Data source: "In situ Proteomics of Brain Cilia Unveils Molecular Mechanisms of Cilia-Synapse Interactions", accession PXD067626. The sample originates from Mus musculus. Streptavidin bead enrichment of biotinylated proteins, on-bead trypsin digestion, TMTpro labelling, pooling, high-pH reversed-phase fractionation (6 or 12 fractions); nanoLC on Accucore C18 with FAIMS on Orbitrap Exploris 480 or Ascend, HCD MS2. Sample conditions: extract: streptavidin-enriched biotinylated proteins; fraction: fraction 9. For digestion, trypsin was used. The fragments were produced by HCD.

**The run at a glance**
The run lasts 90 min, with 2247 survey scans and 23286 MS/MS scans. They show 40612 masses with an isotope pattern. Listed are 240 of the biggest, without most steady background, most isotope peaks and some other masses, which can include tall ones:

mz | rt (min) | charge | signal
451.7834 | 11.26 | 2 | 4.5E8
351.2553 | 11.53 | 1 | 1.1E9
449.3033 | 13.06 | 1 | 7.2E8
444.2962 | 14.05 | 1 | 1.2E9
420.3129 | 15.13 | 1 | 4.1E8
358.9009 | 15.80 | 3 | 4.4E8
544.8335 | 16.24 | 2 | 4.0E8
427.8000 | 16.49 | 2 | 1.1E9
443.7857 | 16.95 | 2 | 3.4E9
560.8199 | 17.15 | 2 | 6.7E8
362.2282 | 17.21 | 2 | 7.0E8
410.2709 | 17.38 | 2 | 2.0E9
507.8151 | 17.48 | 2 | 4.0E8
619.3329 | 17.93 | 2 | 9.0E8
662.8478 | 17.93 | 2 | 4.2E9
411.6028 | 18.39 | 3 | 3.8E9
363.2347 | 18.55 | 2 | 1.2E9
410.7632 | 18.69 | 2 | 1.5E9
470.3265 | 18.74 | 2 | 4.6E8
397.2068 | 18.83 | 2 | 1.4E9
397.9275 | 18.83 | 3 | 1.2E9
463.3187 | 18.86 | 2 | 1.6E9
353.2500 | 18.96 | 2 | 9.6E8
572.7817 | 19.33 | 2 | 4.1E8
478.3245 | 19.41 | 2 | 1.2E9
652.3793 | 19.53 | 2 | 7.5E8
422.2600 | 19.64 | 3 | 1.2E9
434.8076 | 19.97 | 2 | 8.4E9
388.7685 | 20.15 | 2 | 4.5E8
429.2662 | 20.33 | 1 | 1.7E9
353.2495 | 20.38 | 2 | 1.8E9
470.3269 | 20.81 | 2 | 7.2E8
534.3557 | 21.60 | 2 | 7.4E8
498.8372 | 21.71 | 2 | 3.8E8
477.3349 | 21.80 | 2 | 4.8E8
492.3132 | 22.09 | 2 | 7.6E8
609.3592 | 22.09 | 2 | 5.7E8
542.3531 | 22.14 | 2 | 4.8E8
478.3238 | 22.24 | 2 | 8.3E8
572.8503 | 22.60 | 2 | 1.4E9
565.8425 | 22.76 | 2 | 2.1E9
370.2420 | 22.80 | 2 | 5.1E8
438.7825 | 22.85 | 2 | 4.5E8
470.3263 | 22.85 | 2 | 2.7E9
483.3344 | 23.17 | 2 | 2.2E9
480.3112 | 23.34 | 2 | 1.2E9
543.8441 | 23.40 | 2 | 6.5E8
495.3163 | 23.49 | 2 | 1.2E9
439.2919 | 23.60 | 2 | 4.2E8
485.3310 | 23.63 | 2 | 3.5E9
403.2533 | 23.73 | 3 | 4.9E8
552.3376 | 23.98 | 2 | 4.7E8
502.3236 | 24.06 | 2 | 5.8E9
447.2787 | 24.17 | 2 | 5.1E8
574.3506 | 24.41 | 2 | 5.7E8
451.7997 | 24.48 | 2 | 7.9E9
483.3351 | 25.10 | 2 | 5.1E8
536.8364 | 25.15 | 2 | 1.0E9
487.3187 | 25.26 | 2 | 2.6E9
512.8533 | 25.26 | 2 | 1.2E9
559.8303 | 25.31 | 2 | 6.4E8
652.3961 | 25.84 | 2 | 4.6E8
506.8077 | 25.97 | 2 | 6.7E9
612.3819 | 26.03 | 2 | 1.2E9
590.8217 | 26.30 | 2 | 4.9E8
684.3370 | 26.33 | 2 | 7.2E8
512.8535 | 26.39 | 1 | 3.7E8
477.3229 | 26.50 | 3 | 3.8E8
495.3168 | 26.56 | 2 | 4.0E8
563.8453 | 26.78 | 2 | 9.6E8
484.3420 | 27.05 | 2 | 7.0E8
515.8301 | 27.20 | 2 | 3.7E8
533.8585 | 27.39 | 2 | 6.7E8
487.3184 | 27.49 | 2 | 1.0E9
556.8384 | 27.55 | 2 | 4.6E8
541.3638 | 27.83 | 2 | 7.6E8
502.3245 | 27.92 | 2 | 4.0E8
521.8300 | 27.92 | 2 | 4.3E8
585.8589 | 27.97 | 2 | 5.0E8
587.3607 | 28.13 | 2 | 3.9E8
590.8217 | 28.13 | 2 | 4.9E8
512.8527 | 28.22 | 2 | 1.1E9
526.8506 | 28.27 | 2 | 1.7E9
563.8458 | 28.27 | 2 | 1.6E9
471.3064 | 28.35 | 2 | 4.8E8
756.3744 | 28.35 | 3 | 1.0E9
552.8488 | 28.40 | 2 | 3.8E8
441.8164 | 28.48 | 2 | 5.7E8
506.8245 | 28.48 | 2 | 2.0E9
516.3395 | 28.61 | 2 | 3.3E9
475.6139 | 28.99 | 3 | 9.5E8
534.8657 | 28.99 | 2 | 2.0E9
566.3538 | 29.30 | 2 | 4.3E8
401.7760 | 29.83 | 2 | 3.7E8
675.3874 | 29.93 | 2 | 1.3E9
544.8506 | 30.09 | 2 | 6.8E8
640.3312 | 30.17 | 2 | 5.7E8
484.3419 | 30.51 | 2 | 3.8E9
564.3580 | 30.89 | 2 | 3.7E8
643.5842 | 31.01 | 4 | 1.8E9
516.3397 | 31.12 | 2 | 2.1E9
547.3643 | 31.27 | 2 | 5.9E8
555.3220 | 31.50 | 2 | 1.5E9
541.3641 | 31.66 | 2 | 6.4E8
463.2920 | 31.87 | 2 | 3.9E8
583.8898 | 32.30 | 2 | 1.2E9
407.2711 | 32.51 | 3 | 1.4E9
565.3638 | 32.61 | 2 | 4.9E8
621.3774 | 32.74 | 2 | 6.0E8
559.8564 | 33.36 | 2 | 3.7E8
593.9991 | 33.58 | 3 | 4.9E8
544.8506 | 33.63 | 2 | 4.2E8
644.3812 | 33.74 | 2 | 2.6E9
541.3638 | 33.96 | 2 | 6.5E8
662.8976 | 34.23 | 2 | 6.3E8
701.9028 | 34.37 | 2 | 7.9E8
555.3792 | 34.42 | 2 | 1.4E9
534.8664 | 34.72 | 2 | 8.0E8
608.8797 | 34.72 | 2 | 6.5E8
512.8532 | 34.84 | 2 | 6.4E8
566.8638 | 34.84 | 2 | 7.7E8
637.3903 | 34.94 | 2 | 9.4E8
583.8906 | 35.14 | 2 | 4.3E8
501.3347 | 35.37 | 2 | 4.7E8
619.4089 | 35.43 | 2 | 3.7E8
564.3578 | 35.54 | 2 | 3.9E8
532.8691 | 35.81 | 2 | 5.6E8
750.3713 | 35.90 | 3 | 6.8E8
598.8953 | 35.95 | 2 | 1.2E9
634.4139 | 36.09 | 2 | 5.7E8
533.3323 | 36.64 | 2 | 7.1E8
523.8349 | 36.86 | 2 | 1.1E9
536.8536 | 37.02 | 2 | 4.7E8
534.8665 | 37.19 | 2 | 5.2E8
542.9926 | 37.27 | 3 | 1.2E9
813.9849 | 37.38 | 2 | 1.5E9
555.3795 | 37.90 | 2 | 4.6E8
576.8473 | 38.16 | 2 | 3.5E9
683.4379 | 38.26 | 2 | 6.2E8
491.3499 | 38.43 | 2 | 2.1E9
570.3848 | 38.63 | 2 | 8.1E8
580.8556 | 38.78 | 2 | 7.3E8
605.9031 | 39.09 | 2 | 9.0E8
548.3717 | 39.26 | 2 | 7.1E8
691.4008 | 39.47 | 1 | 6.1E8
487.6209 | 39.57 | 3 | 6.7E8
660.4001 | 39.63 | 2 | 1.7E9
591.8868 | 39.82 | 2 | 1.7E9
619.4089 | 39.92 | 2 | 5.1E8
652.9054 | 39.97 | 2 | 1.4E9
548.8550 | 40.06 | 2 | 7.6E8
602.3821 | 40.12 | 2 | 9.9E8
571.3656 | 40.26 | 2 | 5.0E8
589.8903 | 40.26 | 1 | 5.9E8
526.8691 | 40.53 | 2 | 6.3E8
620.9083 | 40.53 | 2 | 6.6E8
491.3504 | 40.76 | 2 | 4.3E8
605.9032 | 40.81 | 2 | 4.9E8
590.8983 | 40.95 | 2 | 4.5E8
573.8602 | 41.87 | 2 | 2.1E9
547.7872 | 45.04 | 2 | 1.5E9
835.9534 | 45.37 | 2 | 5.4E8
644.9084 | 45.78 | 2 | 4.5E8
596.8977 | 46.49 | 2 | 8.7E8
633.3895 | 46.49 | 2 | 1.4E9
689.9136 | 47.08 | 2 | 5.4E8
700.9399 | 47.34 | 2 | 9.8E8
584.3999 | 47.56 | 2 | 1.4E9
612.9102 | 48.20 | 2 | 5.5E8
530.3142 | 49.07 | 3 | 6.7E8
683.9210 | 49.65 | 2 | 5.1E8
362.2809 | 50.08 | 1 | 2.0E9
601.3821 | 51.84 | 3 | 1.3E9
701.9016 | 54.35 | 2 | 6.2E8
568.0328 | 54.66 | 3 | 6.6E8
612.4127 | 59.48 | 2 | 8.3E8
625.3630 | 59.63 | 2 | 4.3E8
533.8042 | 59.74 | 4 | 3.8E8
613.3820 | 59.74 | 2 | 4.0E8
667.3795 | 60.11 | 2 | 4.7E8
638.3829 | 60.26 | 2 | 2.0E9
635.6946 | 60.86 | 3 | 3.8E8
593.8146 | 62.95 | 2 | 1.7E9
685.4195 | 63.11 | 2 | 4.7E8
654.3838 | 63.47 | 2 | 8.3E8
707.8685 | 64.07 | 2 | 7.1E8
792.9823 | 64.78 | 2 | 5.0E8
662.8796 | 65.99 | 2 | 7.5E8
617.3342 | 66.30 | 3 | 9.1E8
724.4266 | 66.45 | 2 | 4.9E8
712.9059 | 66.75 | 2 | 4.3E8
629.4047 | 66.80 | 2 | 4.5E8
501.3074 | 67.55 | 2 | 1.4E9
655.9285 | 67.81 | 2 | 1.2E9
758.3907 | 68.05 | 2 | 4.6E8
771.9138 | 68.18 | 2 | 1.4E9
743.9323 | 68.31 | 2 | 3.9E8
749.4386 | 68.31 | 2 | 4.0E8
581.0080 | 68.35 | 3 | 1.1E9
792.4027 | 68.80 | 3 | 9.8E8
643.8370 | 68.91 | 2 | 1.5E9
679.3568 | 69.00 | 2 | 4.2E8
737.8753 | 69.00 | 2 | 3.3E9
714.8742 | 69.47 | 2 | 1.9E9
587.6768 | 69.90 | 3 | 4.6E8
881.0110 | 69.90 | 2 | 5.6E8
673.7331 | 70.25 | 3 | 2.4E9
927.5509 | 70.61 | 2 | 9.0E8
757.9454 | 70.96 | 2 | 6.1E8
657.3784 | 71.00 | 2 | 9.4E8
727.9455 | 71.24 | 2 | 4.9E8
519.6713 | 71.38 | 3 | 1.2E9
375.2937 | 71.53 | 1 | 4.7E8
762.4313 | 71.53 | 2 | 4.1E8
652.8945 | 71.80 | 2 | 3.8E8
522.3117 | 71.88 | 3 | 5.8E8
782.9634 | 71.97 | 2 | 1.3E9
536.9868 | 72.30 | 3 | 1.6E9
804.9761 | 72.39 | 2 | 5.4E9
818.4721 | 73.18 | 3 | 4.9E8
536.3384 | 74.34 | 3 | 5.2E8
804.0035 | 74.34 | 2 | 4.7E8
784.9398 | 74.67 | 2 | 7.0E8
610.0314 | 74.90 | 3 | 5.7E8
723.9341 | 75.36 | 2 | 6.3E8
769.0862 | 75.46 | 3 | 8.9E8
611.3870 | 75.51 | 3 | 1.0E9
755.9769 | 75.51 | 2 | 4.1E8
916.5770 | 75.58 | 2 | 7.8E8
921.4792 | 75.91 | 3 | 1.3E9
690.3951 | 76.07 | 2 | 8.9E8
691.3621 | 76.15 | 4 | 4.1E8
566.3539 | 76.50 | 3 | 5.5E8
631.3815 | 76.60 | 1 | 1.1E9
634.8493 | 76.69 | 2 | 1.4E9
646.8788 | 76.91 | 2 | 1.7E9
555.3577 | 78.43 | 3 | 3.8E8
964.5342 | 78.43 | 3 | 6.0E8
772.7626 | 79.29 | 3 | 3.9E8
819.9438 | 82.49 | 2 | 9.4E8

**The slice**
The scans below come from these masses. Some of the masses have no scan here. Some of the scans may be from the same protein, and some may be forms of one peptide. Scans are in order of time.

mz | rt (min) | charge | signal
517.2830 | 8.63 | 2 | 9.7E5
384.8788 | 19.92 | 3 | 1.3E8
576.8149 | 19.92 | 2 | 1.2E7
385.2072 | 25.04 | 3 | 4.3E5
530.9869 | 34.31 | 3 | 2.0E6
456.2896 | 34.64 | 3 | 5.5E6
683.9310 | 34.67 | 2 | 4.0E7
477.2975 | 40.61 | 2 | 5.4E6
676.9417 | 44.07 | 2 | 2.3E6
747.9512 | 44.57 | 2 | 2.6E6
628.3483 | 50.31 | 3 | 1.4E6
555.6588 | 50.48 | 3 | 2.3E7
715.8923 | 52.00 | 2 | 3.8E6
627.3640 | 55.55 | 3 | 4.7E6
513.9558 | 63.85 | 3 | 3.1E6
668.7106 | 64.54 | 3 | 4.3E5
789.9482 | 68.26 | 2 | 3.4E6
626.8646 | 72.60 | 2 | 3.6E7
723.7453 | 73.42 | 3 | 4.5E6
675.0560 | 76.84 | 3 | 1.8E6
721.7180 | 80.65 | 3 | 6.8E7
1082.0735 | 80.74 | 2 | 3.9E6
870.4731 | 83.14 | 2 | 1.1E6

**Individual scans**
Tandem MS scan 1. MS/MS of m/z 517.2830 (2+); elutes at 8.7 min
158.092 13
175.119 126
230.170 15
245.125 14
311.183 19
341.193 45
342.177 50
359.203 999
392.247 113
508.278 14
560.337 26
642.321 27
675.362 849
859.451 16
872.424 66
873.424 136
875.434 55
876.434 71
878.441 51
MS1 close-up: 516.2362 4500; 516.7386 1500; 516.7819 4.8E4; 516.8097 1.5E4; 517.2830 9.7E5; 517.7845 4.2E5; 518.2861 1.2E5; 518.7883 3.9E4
Annotated peaks: 175.119: y1, 359.203: y3, 642.321: y6, 392.247: b1, 560.337: b3, 675.362: b4, 859.451: b6, 158.092: y1-NH3, 245.125: y2-NH3, 341.193: y3-H2O, 342.177: y3-NH3, 508.278: precursor-H2O^2
Best match: [TMTpro]-SPADPSR
Match probability: 95%
Other contenders: none found

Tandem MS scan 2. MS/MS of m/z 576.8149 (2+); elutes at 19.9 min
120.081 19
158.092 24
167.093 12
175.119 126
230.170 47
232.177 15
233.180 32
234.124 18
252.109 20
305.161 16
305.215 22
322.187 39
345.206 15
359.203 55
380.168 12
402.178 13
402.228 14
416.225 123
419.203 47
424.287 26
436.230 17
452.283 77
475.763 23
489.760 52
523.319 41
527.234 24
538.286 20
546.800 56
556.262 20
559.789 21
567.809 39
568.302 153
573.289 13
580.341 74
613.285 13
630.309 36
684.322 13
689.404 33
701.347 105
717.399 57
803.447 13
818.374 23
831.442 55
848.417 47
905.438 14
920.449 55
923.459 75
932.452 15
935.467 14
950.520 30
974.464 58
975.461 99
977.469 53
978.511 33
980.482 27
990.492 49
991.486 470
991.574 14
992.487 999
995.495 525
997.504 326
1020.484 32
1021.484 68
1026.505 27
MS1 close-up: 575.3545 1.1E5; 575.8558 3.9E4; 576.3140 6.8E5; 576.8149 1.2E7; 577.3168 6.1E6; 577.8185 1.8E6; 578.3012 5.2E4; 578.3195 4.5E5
Annotated peaks: 175.119: y1, 322.187: y2, 436.230: y3, 573.289: y4, 630.309: y5, 701.347: y6, 452.283: b1, 523.319: b2, 580.341: b3, 717.399: b4, 359.203: b4^2, 831.442: b5, 416.225: b5^2, 978.511: b6, 489.760: b6^2, 158.092: y1-NH3, 305.161: y2-NH3, 419.203: y3-NH3, 556.262: y4-NH3, 613.285: y5-NH3, 684.322: y6-NH3, 424.287: a1, 689.404: a4, 803.447: a5, 950.520: a6, 567.809: precursor-H2O^2, 568.302: precursor-NH3^2, 380.168: internal AGHN, 120.081: imm(F), 305.215: whole tag
Best match: [TMTpro]-FAGHNFR
Match probability: 99%
Other contenders: none found

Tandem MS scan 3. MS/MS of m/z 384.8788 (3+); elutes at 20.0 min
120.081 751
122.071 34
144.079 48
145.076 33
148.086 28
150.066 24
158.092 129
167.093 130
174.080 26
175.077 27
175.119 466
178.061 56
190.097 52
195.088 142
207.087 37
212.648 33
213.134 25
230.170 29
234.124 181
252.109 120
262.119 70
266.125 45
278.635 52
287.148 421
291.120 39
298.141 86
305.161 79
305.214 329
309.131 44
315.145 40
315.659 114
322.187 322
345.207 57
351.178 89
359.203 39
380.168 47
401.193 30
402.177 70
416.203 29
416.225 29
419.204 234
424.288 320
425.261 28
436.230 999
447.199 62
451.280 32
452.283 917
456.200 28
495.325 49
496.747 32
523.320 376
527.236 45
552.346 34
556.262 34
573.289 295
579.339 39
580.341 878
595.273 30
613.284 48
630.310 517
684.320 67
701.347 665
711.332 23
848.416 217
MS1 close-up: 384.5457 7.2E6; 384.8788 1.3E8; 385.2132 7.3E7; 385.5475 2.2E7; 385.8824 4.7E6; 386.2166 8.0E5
The same neutral mass as scan 2, in a different charge state and at about the same time. Shared peaks include that scan's b4^2, b5^2, y1, y2, y3, y4, y5 and y6.
Annotated peaks: 175.119: y1, 322.187: y2, 436.230: y3, 573.289: y4, 287.148: y4^2, 630.310: y5, 315.659: y5^2, 701.347: y6, 351.178: y6^2, 452.283: b1, 523.320: b2, 580.341: b3, 359.203: b4^2, 416.225: b5^2, 158.092: y1-NH3, 305.161: y2-NH3, 419.204: y3-NH3, 556.262: y4-NH3, 278.635: y4-NH3^2, 613.284: y5-NH3, 684.320: y6-NH3, 424.288: a1, 495.325: a2, 552.346: a3, 167.093: internal GH-CO, 195.088: internal GH, 234.124: internal NF-CO, 252.109: internal HN, 262.119: internal NF, 266.125: internal AGH, 309.131: internal GHN, 380.168: internal AGHN, 456.200: internal GHNF, 120.081: imm(F), 305.214: whole tag
Best match: [TMTpro]-FAGHNFR
Match probability: 99%
Other contenders: none found

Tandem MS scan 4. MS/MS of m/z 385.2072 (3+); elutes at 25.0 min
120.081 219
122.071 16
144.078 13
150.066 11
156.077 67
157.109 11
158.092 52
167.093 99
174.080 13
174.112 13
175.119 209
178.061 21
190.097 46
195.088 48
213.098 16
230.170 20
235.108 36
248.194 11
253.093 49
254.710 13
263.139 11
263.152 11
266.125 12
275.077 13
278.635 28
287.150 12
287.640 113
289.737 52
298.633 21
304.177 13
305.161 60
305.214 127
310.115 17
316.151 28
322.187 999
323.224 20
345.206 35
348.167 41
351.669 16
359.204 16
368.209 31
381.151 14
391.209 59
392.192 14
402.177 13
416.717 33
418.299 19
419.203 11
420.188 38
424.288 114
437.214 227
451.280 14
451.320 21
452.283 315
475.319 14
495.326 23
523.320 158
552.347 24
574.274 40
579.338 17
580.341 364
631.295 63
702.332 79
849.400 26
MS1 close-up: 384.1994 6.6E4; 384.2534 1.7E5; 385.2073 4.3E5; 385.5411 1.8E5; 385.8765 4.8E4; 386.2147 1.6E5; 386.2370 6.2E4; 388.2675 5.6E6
Relative to scan 2, the neutral mass is about 0.98 Da heavier. The peaks in common include scan 2's b1, b2, b3, b4^2, y1 and y2. Shifted by that mass, divided by the ion's charge: that scan's b5^2 to 416.717, y3 to 437.214, y4 to 574.274, y5 to 631.295, y6 to 702.332.
Annotated peaks: 175.119: y1, 322.187: y2, 437.214: y3, 574.274: y4, 287.640: y4^2, 631.295: y5, 316.151: y5^2, 702.332: y6, 351.669: y6^2, 452.283: b1, 523.320: b2, 580.341: b3, 359.204: b4^2, 416.717: b5^2, 157.109: y1-H2O, 158.092: y1-NH3, 304.177: y2-H2O, 305.161: y2-NH3, 419.203: y3-H2O, 420.188: y3-NH3, 424.288: a1, 495.326: a2, 552.347: a3, 167.093: internal GH-CO, 195.088: internal GH, 253.093: internal HN[Deamidated], 266.125: internal AGH, 310.115: internal GHN[Deamidated], 381.151: internal AGHN[Deamidated], 120.081: imm(F), 305.214: whole tag
Best match: [TMTpro]-FAGHN[Deamidated]FR
Match probability: 99%
Other contenders: none found

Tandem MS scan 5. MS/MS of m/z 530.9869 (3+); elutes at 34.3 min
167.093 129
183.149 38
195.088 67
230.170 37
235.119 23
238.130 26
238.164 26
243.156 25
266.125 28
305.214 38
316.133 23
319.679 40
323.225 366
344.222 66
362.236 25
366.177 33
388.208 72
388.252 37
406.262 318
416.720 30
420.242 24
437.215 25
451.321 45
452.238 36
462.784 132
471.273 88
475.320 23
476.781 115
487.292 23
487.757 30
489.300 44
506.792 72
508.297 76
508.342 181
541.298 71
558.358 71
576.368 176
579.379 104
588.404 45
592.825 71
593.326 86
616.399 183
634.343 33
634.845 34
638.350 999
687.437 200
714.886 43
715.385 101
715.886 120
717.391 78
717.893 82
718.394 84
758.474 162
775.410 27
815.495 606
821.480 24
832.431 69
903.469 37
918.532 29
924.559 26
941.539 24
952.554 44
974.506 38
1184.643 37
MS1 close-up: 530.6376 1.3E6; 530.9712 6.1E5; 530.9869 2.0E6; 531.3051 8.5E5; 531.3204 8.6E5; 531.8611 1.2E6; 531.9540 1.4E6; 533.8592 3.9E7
Annotated peaks: 451.321: y1, 508.342: y2, 579.379: y3, 821.480: y7, 918.532: y8, 508.297: y9^2, 475.320: b2, 576.368: b3, 941.539: b8, 558.358: b3-H2O, 305.214: whole tag
Best match: [TMTpro]-LGTPPGGGAAGK[TMTpro]
Match probability: 90%
Other contenders: none found

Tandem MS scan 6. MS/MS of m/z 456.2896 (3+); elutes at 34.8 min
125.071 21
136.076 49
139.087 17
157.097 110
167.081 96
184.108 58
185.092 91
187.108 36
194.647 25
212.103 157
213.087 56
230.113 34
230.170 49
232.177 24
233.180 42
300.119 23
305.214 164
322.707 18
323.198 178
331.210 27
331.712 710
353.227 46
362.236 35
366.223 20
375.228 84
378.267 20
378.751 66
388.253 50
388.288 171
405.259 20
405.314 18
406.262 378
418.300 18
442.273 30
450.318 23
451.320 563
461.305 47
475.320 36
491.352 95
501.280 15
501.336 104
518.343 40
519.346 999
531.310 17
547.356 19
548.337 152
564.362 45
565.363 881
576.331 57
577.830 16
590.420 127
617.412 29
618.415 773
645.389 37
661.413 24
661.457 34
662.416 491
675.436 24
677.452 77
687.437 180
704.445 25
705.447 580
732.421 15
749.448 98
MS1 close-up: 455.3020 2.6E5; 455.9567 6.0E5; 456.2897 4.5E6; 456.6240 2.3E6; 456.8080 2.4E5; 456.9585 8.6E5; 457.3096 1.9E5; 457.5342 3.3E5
Annotated peaks: 451.320: y1, 565.363: y2, 662.416: y3, 331.712: y3^2, 749.448: y4, 375.228: y4^2, 406.262: b1, 519.346: b2, 618.415: b3, 705.447: b4, 547.356: y2-H2O, 548.337: y2-NH3, 645.389: y3-NH3, 323.198: y3-NH3^2, 732.421: y4-NH3, 366.223: y4-H2O^2, 501.336: b2-H2O, 687.437: b4-H2O, 378.267: a1, 491.352: a2, 590.420: a3, 677.452: a4, 157.097: internal SP-CO, 167.081: internal SP-H2O, 184.108: internal PN-CO, 185.092: internal SP, 187.108: internal VS, 212.103: internal PN, 305.214: whole tag
Best match: [TMTpro]-TLVSPNK[TMTpro]
Match probability: 98%
Other contenders: none found

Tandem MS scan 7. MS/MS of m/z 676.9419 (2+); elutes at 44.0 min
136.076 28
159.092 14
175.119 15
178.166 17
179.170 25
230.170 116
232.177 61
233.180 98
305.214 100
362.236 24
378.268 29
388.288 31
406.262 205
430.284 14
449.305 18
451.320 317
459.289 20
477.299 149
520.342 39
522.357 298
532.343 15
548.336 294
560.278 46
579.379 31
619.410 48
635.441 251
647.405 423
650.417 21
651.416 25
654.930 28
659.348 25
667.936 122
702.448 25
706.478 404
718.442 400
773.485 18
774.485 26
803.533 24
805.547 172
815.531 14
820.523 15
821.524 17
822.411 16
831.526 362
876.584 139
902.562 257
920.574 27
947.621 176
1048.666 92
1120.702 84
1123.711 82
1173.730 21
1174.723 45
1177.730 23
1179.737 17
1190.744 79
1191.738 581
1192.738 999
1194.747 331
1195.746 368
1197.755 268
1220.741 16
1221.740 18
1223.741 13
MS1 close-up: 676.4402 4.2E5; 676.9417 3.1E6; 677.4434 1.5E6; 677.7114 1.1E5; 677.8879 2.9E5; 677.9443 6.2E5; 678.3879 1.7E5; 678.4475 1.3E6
Annotated peaks: 451.320: y1, 522.357: y2, 635.441: y3, 706.478: y4, 805.547: y5, 876.584: y6, 947.621: y7, 406.262: b1, 477.299: b2, 548.336: b3, 647.405: b4, 718.442: b5, 831.526: b6, 902.562: b7, 430.284: y6-NH3^2, 459.289: b2-H2O, 378.268: a1, 449.305: a2, 520.342: a3, 619.410: a4, 803.533: a6, 667.936: precursor-H2O^2, 305.214: whole tag
Best match: [TMTpro]-TAAVALAK[TMTpro]
Match probability: 99%
Other contenders: none found

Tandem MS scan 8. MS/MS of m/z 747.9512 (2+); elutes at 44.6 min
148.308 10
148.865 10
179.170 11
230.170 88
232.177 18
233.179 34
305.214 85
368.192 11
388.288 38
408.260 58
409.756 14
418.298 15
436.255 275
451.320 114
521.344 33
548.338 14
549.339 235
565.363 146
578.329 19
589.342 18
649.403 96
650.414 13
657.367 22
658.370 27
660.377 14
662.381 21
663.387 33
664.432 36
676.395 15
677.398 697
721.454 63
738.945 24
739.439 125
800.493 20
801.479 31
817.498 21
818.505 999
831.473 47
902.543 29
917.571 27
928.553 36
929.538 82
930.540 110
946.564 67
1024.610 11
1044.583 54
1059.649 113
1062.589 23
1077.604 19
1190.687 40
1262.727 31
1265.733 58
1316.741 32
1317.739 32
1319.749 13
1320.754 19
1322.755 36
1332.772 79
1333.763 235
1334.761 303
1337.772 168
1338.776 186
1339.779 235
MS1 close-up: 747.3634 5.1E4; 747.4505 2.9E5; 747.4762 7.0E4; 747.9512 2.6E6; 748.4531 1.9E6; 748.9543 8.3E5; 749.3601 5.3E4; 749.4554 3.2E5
Annotated peaks: 451.320: y1, 565.363: y2, 664.432: y3, 721.454: y4, 818.505: y5, 409.756: y5^2, 946.564: y6, 1059.649: y7, 436.255: b1, 549.339: b2, 677.398: b3, 831.473: b5, 930.540: b6, 1044.583: b7, 548.338: y2-NH3, 801.479: y5-NH3, 929.538: y6-NH3, 660.377: b3-NH3, 408.260: a1, 521.344: a2, 649.403: a3, 902.543: a6, 738.945: precursor-H2O^2, 739.439: precursor-NH3^2, 368.192: internal PGVN, 305.214: whole tag
Best match: [TMTpro]-MLQPGVNK[TMTpro]
Match probability: 99%
Other contenders: none found

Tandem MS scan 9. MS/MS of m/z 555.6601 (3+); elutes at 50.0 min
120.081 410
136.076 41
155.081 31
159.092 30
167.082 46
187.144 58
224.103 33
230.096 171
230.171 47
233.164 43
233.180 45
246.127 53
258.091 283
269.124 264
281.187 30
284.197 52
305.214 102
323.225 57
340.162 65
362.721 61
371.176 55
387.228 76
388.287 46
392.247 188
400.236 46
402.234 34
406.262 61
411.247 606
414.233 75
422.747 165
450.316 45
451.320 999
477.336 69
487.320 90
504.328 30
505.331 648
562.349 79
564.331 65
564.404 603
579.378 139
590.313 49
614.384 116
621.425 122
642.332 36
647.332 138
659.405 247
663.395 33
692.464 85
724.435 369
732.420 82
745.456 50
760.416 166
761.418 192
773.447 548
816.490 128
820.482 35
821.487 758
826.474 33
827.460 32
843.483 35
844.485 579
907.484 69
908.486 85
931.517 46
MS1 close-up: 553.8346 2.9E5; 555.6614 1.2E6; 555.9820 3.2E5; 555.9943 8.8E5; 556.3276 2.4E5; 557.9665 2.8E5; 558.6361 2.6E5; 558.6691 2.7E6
Annotated peaks: 451.320: y1, 564.404: y2, 724.435: y3, 362.721: y3^2, 821.487: y4, 411.247: y4^2, 392.247: b1, 505.331: b2, 659.405: b4, 773.447: b5, 844.485: b6, 487.320: b2-H2O, 826.474: b6-H2O, 827.460: b6-NH3, 477.336: a2, 745.456: a5, 816.490: a6, 155.081: internal PG, 230.096: internal PC[Carbamidomethyl]-CO, 258.091: internal PC[Carbamidomethyl], 269.124: internal PGN, 340.162: internal PGNA, 371.176: internal PC[Carbamidomethyl]L, 305.214: whole tag
Best match: [TMTpro]-SLPGNAPC[Carbamidomethyl]LK[TMTpro]
Match probability: 99%
Other contenders: none found

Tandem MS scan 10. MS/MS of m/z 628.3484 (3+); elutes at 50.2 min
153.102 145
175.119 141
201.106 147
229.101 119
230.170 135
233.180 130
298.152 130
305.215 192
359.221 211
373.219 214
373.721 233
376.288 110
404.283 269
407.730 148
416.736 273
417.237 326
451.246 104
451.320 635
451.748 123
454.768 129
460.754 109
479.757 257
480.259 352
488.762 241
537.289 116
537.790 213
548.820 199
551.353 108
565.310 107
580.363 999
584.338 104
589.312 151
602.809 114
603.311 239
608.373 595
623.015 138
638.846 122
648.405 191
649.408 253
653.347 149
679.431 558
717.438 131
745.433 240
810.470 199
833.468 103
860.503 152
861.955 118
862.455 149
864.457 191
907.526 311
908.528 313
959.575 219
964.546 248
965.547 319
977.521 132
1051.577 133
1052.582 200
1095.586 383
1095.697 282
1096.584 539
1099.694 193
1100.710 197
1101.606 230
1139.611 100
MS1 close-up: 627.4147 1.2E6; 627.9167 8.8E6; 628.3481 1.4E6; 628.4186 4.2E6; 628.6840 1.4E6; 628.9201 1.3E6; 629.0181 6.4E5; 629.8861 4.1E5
Annotated peaks: 451.320: y1, 580.363: y2, 679.431: y3, 810.470: y4, 907.526: y5, 964.546: y6, 1051.577: y7, 404.283: b1, 551.353: b2, 608.373: b3, 745.433: b4, 373.219: b4^2, 416.736: b5^2, 488.762: b7^2, 537.289: b8^2, 602.809: b9^2, 407.730: b5-H2O^2, 451.246: b6-H2O^2, 479.757: b7-H2O^2, 376.288: a1, 717.438: a4, 201.106: internal PM-CO, 229.101: internal PM, 305.215: whole tag, 908.528: y5 iso1
Best match: [TMTpro]-VFGHSSGPMVEK[TMTpro]
Match probability: 99%
Other contenders: none found

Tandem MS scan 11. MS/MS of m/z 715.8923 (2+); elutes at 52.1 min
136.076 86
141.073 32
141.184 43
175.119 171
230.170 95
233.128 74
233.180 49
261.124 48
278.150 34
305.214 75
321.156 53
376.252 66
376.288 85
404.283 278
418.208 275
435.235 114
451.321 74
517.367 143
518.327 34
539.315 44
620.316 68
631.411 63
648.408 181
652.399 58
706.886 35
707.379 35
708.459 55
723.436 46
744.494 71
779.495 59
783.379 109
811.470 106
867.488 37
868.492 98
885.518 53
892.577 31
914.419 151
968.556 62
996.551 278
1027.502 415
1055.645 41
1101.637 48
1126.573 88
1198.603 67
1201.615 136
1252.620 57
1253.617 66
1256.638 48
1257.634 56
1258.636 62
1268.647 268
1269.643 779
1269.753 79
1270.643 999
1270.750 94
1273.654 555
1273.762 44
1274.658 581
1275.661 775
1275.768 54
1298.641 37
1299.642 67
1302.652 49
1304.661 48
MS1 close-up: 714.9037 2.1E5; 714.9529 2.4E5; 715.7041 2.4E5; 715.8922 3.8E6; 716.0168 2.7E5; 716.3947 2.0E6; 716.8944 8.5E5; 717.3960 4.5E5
Annotated peaks: 175.119: y1, 435.235: y3, 620.316: y5, 783.379: y6, 914.419: y7, 1027.502: y8, 404.283: b1, 517.367: b2, 648.408: b3, 811.470: b4, 868.492: b5, 996.551: b6, 321.156: y2-NH3, 418.208: y3-NH3, 376.288: a1, 968.556: a6, 706.886: precursor-H2O^2, 707.379: precursor-NH3^2, 136.076: imm(Y), 305.214: whole tag
Best match: [TMTpro]-VLMYGQPYR
Match probability: 99%
Other contenders: none found

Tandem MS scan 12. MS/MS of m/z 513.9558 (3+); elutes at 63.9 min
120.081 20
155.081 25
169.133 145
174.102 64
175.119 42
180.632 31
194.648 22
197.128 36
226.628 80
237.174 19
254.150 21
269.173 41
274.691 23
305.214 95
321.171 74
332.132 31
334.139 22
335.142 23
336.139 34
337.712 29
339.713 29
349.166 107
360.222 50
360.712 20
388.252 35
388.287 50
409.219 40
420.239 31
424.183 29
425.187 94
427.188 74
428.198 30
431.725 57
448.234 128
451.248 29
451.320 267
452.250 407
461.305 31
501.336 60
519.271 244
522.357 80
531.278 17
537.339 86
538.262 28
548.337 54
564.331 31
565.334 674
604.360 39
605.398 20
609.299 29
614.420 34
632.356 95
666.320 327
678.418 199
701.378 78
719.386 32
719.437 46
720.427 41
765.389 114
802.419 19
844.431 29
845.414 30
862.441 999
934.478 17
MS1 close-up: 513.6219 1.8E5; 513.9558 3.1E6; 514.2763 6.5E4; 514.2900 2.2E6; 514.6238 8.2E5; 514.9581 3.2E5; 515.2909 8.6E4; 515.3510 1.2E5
Annotated peaks: 175.119: y1, 409.219: y3, 538.262: y4, 609.299: y5, 666.320: y6, 765.389: y7, 862.441: y8, 431.725: y8^2, 452.250: b1, 565.334: b2, 678.418: b3, 844.431: y8-H2O, 845.414: y8-NH3, 501.336: b2-CH4SO, 614.420: b3-CH4SO, 537.339: a2, 169.133: internal PV-CO, 197.128: internal PV, 254.150: internal PVG, 120.081: imm(F), 305.214: whole tag
Best match: [TMTpro]-M[Oxidation]ILPVGAESFR
Match probability: 99%
Other contenders: none found

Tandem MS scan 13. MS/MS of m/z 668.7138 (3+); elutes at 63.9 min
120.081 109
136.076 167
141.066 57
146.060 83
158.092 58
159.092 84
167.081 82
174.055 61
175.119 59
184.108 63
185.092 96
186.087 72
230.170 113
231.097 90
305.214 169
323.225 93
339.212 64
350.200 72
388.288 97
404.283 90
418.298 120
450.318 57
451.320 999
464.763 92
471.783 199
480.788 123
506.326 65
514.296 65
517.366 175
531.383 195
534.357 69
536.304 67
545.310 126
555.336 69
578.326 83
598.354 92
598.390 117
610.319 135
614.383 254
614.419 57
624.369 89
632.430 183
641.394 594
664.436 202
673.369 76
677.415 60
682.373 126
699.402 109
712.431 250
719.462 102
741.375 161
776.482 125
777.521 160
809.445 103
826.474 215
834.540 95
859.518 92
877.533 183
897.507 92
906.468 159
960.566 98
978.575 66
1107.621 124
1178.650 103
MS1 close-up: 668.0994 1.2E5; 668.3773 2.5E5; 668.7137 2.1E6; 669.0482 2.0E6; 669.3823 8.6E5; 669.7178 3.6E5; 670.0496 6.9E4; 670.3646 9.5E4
Annotated peaks: 451.320: y1, 598.354: y2, 699.402: y3, 404.283: b1, 517.366: b2, 664.436: b3, 777.521: b4, 834.540: b5, 534.357: y2-CH4SO, 682.373: y3-NH3, 809.445: y4-H2O, 120.081: imm(F), 305.214: whole tag
Best match: [TMTpro]-VIFLGNNNQTM[Oxidation]K[TMTpro] selected as M+1
Match probability: 99%
Other contenders: none found

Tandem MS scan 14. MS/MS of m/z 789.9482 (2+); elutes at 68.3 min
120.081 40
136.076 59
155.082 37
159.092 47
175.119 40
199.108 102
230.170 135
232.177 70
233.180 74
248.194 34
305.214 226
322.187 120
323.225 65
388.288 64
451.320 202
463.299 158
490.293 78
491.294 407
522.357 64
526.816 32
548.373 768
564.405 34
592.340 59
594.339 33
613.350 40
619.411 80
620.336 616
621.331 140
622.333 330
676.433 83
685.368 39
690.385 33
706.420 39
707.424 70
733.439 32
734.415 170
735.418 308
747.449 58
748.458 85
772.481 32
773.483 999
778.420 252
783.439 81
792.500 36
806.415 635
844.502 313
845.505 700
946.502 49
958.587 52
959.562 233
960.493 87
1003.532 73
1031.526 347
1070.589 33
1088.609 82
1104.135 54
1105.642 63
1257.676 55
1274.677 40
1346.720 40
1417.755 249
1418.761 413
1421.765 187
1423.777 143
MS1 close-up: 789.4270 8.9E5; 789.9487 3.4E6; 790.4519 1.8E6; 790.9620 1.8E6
Annotated peaks: 451.320: y1, 548.373: y2, 619.411: y3, 676.433: y4, 773.483: y5, 959.562: y6, 1088.609: y7, 491.294: b1, 620.336: b2, 806.415: b3, 960.493: b5, 1031.526: b6, 1070.589: y7-H2O, 463.299: a1, 592.340: a2, 778.420: a3, 1003.532: a6, 155.082: internal PG, 159.092: imm(W), 305.214: whole tag
Best match: [TMTpro]-WEWPGAPK[TMTpro]
Match probability: 99%
Other contenders: none found

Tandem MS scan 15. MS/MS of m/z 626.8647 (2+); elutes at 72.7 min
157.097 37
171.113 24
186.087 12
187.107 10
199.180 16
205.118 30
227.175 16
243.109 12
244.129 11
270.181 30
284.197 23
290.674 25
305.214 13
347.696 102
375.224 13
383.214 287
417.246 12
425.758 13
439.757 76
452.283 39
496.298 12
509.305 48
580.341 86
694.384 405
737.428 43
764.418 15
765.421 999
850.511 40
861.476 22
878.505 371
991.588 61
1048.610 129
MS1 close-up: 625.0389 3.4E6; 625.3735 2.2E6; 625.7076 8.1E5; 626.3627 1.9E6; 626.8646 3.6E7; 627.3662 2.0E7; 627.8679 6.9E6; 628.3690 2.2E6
Annotated peaks: 205.118: y2, 375.224: y4, 452.283: b1, 509.305: b2, 580.341: b3, 694.384: b4, 765.421: b5, 878.505: b6, 991.588: b7, 1048.610: b8, 187.107: y2-H2O, 244.129: y3-H2O, 861.476: b6-NH3, 737.428: a5, 850.511: a6, 157.097: internal GV, 171.113: internal LG, 186.087: internal AN, 199.180: internal IL-CO, 227.175: internal IL, 243.109: internal GAN, 270.181: internal LGV, 284.197: internal ILG, 305.214: whole tag
Best match: [TMTpro]-FGANAILGVS
Match probability: 99%
Other contenders: none found

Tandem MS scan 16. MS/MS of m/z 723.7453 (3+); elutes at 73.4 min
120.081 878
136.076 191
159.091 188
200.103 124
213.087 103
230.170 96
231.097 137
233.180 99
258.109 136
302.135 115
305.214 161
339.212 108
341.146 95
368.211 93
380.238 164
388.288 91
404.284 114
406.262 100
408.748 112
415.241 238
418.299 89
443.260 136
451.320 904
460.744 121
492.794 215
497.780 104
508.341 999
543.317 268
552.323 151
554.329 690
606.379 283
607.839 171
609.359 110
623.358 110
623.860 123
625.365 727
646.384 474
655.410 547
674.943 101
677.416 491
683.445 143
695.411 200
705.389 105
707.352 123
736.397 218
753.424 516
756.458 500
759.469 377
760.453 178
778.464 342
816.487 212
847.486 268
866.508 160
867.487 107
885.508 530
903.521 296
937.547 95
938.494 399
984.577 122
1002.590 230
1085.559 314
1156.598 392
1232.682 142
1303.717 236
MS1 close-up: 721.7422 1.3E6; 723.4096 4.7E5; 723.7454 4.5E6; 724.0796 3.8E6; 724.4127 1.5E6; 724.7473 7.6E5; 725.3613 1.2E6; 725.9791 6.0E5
Annotated peaks: 451.320: y1, 554.329: y2, 625.365: y3, 753.424: y4, 866.508: y5, 937.547: y6, 404.284: b1, 646.384: b3, 759.469: b4, 816.487: b5, 903.521: b6, 1002.590: b7, 1232.682: b9, 1303.717: b10, 736.397: y4-NH3, 885.508: b6-H2O, 984.577: b7-H2O, 302.135: internal TEA, 305.214: whole tag
Best match: [TMTpro]-VNQIGSVTEAIQACK[TMTpro]
Match probability: 99%
Other contenders: none found

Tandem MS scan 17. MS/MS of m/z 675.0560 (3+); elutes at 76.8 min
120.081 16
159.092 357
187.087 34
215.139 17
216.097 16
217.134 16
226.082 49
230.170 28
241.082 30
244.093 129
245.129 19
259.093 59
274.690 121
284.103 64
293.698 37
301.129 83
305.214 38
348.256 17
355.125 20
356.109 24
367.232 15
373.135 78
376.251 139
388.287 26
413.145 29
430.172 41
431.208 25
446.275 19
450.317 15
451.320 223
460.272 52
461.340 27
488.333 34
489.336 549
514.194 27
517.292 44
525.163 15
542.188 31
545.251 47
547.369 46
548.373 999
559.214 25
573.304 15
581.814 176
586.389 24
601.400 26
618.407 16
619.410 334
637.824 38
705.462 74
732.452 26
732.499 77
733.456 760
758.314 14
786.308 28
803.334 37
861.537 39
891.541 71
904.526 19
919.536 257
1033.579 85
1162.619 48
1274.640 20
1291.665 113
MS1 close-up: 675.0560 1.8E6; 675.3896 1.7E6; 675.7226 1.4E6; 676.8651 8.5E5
Annotated peaks: 451.320: y1, 548.373: y2, 274.690: y2^2, 619.410: y3, 732.499: y4, 861.537: y5, 376.251: b1, 489.336: b2, 586.389: b3, 733.456: b4, 919.536: b5, 1033.579: b6, 1162.619: b7, 1291.665: b8, 601.400: y3-H2O, 1274.640: b8-NH3, 348.256: a1, 461.340: a2, 705.462: a4, 891.541: a5, 216.097: internal NE-CO, 217.134: internal PF-CO, 226.082: internal NE-H2O, 241.082: internal EE-H2O, 244.093: internal NE, 245.129: internal PF, 259.093: internal EE, 301.129: internal WN, 355.125: internal NEE-H2O, 373.135: internal NEE, 430.172: internal WNE, 431.208: internal PFW, 545.251: internal PFWN, 559.214: internal WNEE, 803.334: internal PFWNEE, 120.081: imm(F), 159.092: imm(W), 305.214: whole tag
Best match: [TMTpro]-ALPFWNEEIAPK[TMTpro]
Match probability: 99%
Other contenders: none found

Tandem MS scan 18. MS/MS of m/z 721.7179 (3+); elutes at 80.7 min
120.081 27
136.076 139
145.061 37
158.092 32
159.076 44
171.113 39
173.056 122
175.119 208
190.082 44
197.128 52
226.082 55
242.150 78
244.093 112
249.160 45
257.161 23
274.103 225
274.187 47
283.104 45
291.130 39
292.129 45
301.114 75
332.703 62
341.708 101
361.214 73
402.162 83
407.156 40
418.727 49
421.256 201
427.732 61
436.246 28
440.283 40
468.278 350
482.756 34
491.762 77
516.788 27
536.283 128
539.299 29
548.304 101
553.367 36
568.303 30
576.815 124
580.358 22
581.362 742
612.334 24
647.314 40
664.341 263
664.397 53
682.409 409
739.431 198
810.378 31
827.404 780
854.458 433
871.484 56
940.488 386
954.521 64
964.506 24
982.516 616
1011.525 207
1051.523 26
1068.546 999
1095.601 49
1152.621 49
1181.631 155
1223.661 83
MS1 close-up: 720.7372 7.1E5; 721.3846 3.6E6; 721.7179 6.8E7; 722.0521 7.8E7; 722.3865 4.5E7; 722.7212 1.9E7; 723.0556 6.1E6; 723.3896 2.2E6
Annotated peaks: 175.119: y1, 274.187: y2, 421.256: y3, 536.283: y4, 664.341: y5, 827.404: y6, 940.488: y7, 1011.525: y8, 1068.546: y9, 1181.631: y10, 468.278: b1, 581.362: b2, 682.409: b3, 739.431: b4, 854.458: b5, 982.516: b6, 1095.601: b7, 1152.621: b8, 1223.661: b9, 158.092: y1-NH3, 257.161: y2-NH3, 647.314: y5-NH3, 810.378: y6-NH3, 1051.523: y9-NH3, 664.397: b3-H2O, 964.506: b6-H2O, 440.283: a1, 553.367: a2, 954.521: a6, 145.061: internal GD-CO, 159.076: internal TG, 171.113: internal LG, 173.056: internal GD, 242.150: internal QL, 244.093: internal DQ, 274.103: internal TGD, 292.129: internal YQ, 301.114: internal GDQ, 402.162: internal TGDQ, 407.156: internal YQD, 120.081: imm(F), 136.076: imm(Y)
Best match: [TMTpro]-YITGDQLGALYQDFVR
Match probability: 99%
Other contenders: none found

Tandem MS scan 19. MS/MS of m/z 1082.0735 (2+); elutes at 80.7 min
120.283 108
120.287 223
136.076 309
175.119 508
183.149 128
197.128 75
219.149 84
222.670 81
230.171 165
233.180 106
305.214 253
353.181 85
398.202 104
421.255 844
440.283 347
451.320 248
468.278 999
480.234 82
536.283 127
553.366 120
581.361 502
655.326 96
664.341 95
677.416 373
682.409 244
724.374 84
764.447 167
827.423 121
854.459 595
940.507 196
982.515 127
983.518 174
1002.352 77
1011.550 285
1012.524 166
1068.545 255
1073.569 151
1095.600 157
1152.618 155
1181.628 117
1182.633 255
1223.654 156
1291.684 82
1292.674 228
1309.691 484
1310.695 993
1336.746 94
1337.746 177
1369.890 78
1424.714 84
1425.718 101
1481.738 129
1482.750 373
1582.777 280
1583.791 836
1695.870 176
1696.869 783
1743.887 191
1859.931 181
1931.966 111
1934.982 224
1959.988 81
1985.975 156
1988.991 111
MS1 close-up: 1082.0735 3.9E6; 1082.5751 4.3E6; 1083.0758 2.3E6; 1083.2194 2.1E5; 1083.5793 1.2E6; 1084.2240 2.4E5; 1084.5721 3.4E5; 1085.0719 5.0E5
Same neutral mass as scan 18, in a different charge state and at about the same time. The peaks in common include that scan's b8, b9, y1, y3, y4, y5, y9 and y10.
Annotated peaks: 175.119: y1, 421.255: y3, 536.283: y4, 664.341: y5, 1068.545: y9, 1181.628: y10, 1309.691: y11, 1424.714: y12, 1481.738: y13, 1582.777: y14, 1695.870: y15, 468.278: b1, 581.361: b2, 682.409: b3, 854.459: b5, 982.515: b6, 1095.600: b7, 1152.618: b8, 1223.654: b9, 1336.746: b10, 1291.684: y11-H2O, 440.283: a1, 553.366: a2, 1073.569: precursor-NH3^2, 136.076: imm(Y), 305.214: whole tag, 1425.718: y12 iso1
Best match: [TMTpro]-YITGDQLGALYQDFVR
Match probability: 99%
Other contenders: none found

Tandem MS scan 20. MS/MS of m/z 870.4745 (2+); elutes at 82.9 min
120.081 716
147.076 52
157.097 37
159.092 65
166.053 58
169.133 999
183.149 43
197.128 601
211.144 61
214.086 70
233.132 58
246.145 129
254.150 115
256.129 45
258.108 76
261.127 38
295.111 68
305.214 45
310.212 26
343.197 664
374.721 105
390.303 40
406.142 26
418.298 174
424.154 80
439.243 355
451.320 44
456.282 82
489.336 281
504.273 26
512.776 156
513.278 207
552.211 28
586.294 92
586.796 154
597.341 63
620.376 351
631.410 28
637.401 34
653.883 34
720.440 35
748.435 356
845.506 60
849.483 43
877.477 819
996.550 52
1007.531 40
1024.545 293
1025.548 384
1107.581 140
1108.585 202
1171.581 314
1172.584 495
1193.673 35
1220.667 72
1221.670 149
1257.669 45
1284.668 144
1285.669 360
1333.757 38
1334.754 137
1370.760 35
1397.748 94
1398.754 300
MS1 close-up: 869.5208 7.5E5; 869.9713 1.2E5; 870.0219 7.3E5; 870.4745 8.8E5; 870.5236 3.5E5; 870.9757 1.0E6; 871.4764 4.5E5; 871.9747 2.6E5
Annotated peaks: 147.076: y2, 246.145: y3, 343.197: y4, 456.282: y5, 418.298: b1, 489.336: b2, 620.376: b3, 748.435: b4, 877.477: b5, 1024.545: b6, 1171.581: b7, 1284.668: b8, 1397.748: b9, 1107.581: b7-CH4SO, 1220.667: b8-CH4SO, 1333.757: b9-CH4SO, 390.303: a1, 720.440: a4, 849.483: a5, 996.550: a6, 157.097: internal VG, 169.133: internal PV-CO, 183.149: internal LP-CO, 197.128: internal PV, 211.144: internal LP, 233.132: internal M[Oxidation]I-CO, 254.150: internal PVG, 258.108: internal QE, 261.127: internal M[Oxidation]I, 295.111: internal FM[Oxidation], 310.212: internal LPV, 406.142: internal EFM[Oxidation]-H2O, 424.154: internal EFM[Oxidation], 552.211: internal QEFM[Oxidation], 120.081: imm(F), 305.214: whole tag
Best match: [TMTpro]-LAMQEFM[Oxidation]ILPVGA
Match probability: 99%
Other contenders: none found

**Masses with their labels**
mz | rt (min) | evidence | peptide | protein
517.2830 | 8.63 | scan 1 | [TMTpro]-SPADPSR | Eno2
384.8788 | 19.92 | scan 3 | [TMTpro]-FAGHNFR | Eno2
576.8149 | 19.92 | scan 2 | [TMTpro]-FAGHNFR | Eno2
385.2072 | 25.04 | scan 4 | [TMTpro]-FAGHN[Deamidated]FR | Eno2
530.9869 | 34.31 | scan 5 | [TMTpro]-LGTPPGGGAAGK[TMTpro] | Hcn1
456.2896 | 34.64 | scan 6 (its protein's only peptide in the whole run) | [TMTpro]-TLVSPNK[TMTpro] | Bcas1 (rests on one peptide)
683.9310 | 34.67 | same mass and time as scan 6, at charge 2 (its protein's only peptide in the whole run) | [TMTpro]-TLVSPNK[TMTpro] | Bcas1 (rests on one peptide)
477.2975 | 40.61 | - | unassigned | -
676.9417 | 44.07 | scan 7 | [TMTpro]-TAAVALAK[TMTpro] | Fhip2a
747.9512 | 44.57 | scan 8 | [TMTpro]-MLQPGVNK[TMTpro] | Hcn1 (or a close relative)
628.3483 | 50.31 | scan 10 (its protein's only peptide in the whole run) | [TMTpro]-VFGHSSGPMVEK[TMTpro] | Fundc1 (rests on one peptide)
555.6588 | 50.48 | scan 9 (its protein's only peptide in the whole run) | [TMTpro]-SLPGNAPC[Carbamidomethyl]LK[TMTpro] | Ampd2 (rests on one peptide)
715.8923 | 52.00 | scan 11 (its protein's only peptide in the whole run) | [TMTpro]-VLMYGQPYR | Bscl2 (rests on one peptide)
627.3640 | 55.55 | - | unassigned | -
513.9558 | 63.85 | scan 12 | [TMTpro]-M[Oxidation]ILPVGAESFR | Eno2
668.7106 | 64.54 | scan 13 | [TMTpro]-VIFLGNNNQTM[Oxidation]K[TMTpro] selected as M+1 | Dock4
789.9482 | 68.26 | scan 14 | [TMTpro]-WEWPGAPK[TMTpro] | Fhip2a
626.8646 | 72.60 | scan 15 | [TMTpro]-FGANAILGVS | Eno2 (or a close relative)
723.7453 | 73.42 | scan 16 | [TMTpro]-VNQIGSVTEAIQACK[TMTpro] | Eno2
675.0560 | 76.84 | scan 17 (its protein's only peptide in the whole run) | [TMTpro]-ALPFWNEEIAPK[TMTpro] | Pgam2 (rests on one peptide)
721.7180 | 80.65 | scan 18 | [TMTpro]-YITGDQLGALYQDFVR | Eno2
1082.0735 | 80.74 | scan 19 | [TMTpro]-YITGDQLGALYQDFVR | Eno2
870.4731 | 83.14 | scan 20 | [TMTpro]-LAMQEFM[Oxidation]ILPVGA | Eno2 (or a close relative)

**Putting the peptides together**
- Scans 1, 2, 3, 4, 12, 15, 16, 18, 19 and 20: 7 peptides of Gamma-enolase (Eno2, P17183). These scans cover residues 106-115, 163-179, 263-285, 344-358 and 423-429 of its 434 residues. 2 of the peptides could also come from a close relative.
- Scans 5 and 8: 2 peptides of Potassium/sodium hyperpolarization-activated cyclic nucleotide-gated channel 1 (Hcn1, O88704). These scans cover residues 37-48 and 90-97 of its 910 residues. 1 of the peptides could also come from a close relative.
- Scans 7 and 14: 2 peptides of FHF complex subunit HOOK interacting protein 2A (Fhip2a, Q8CDM8). These scans cover residues 377-384 and 611-618 of its 764 residues.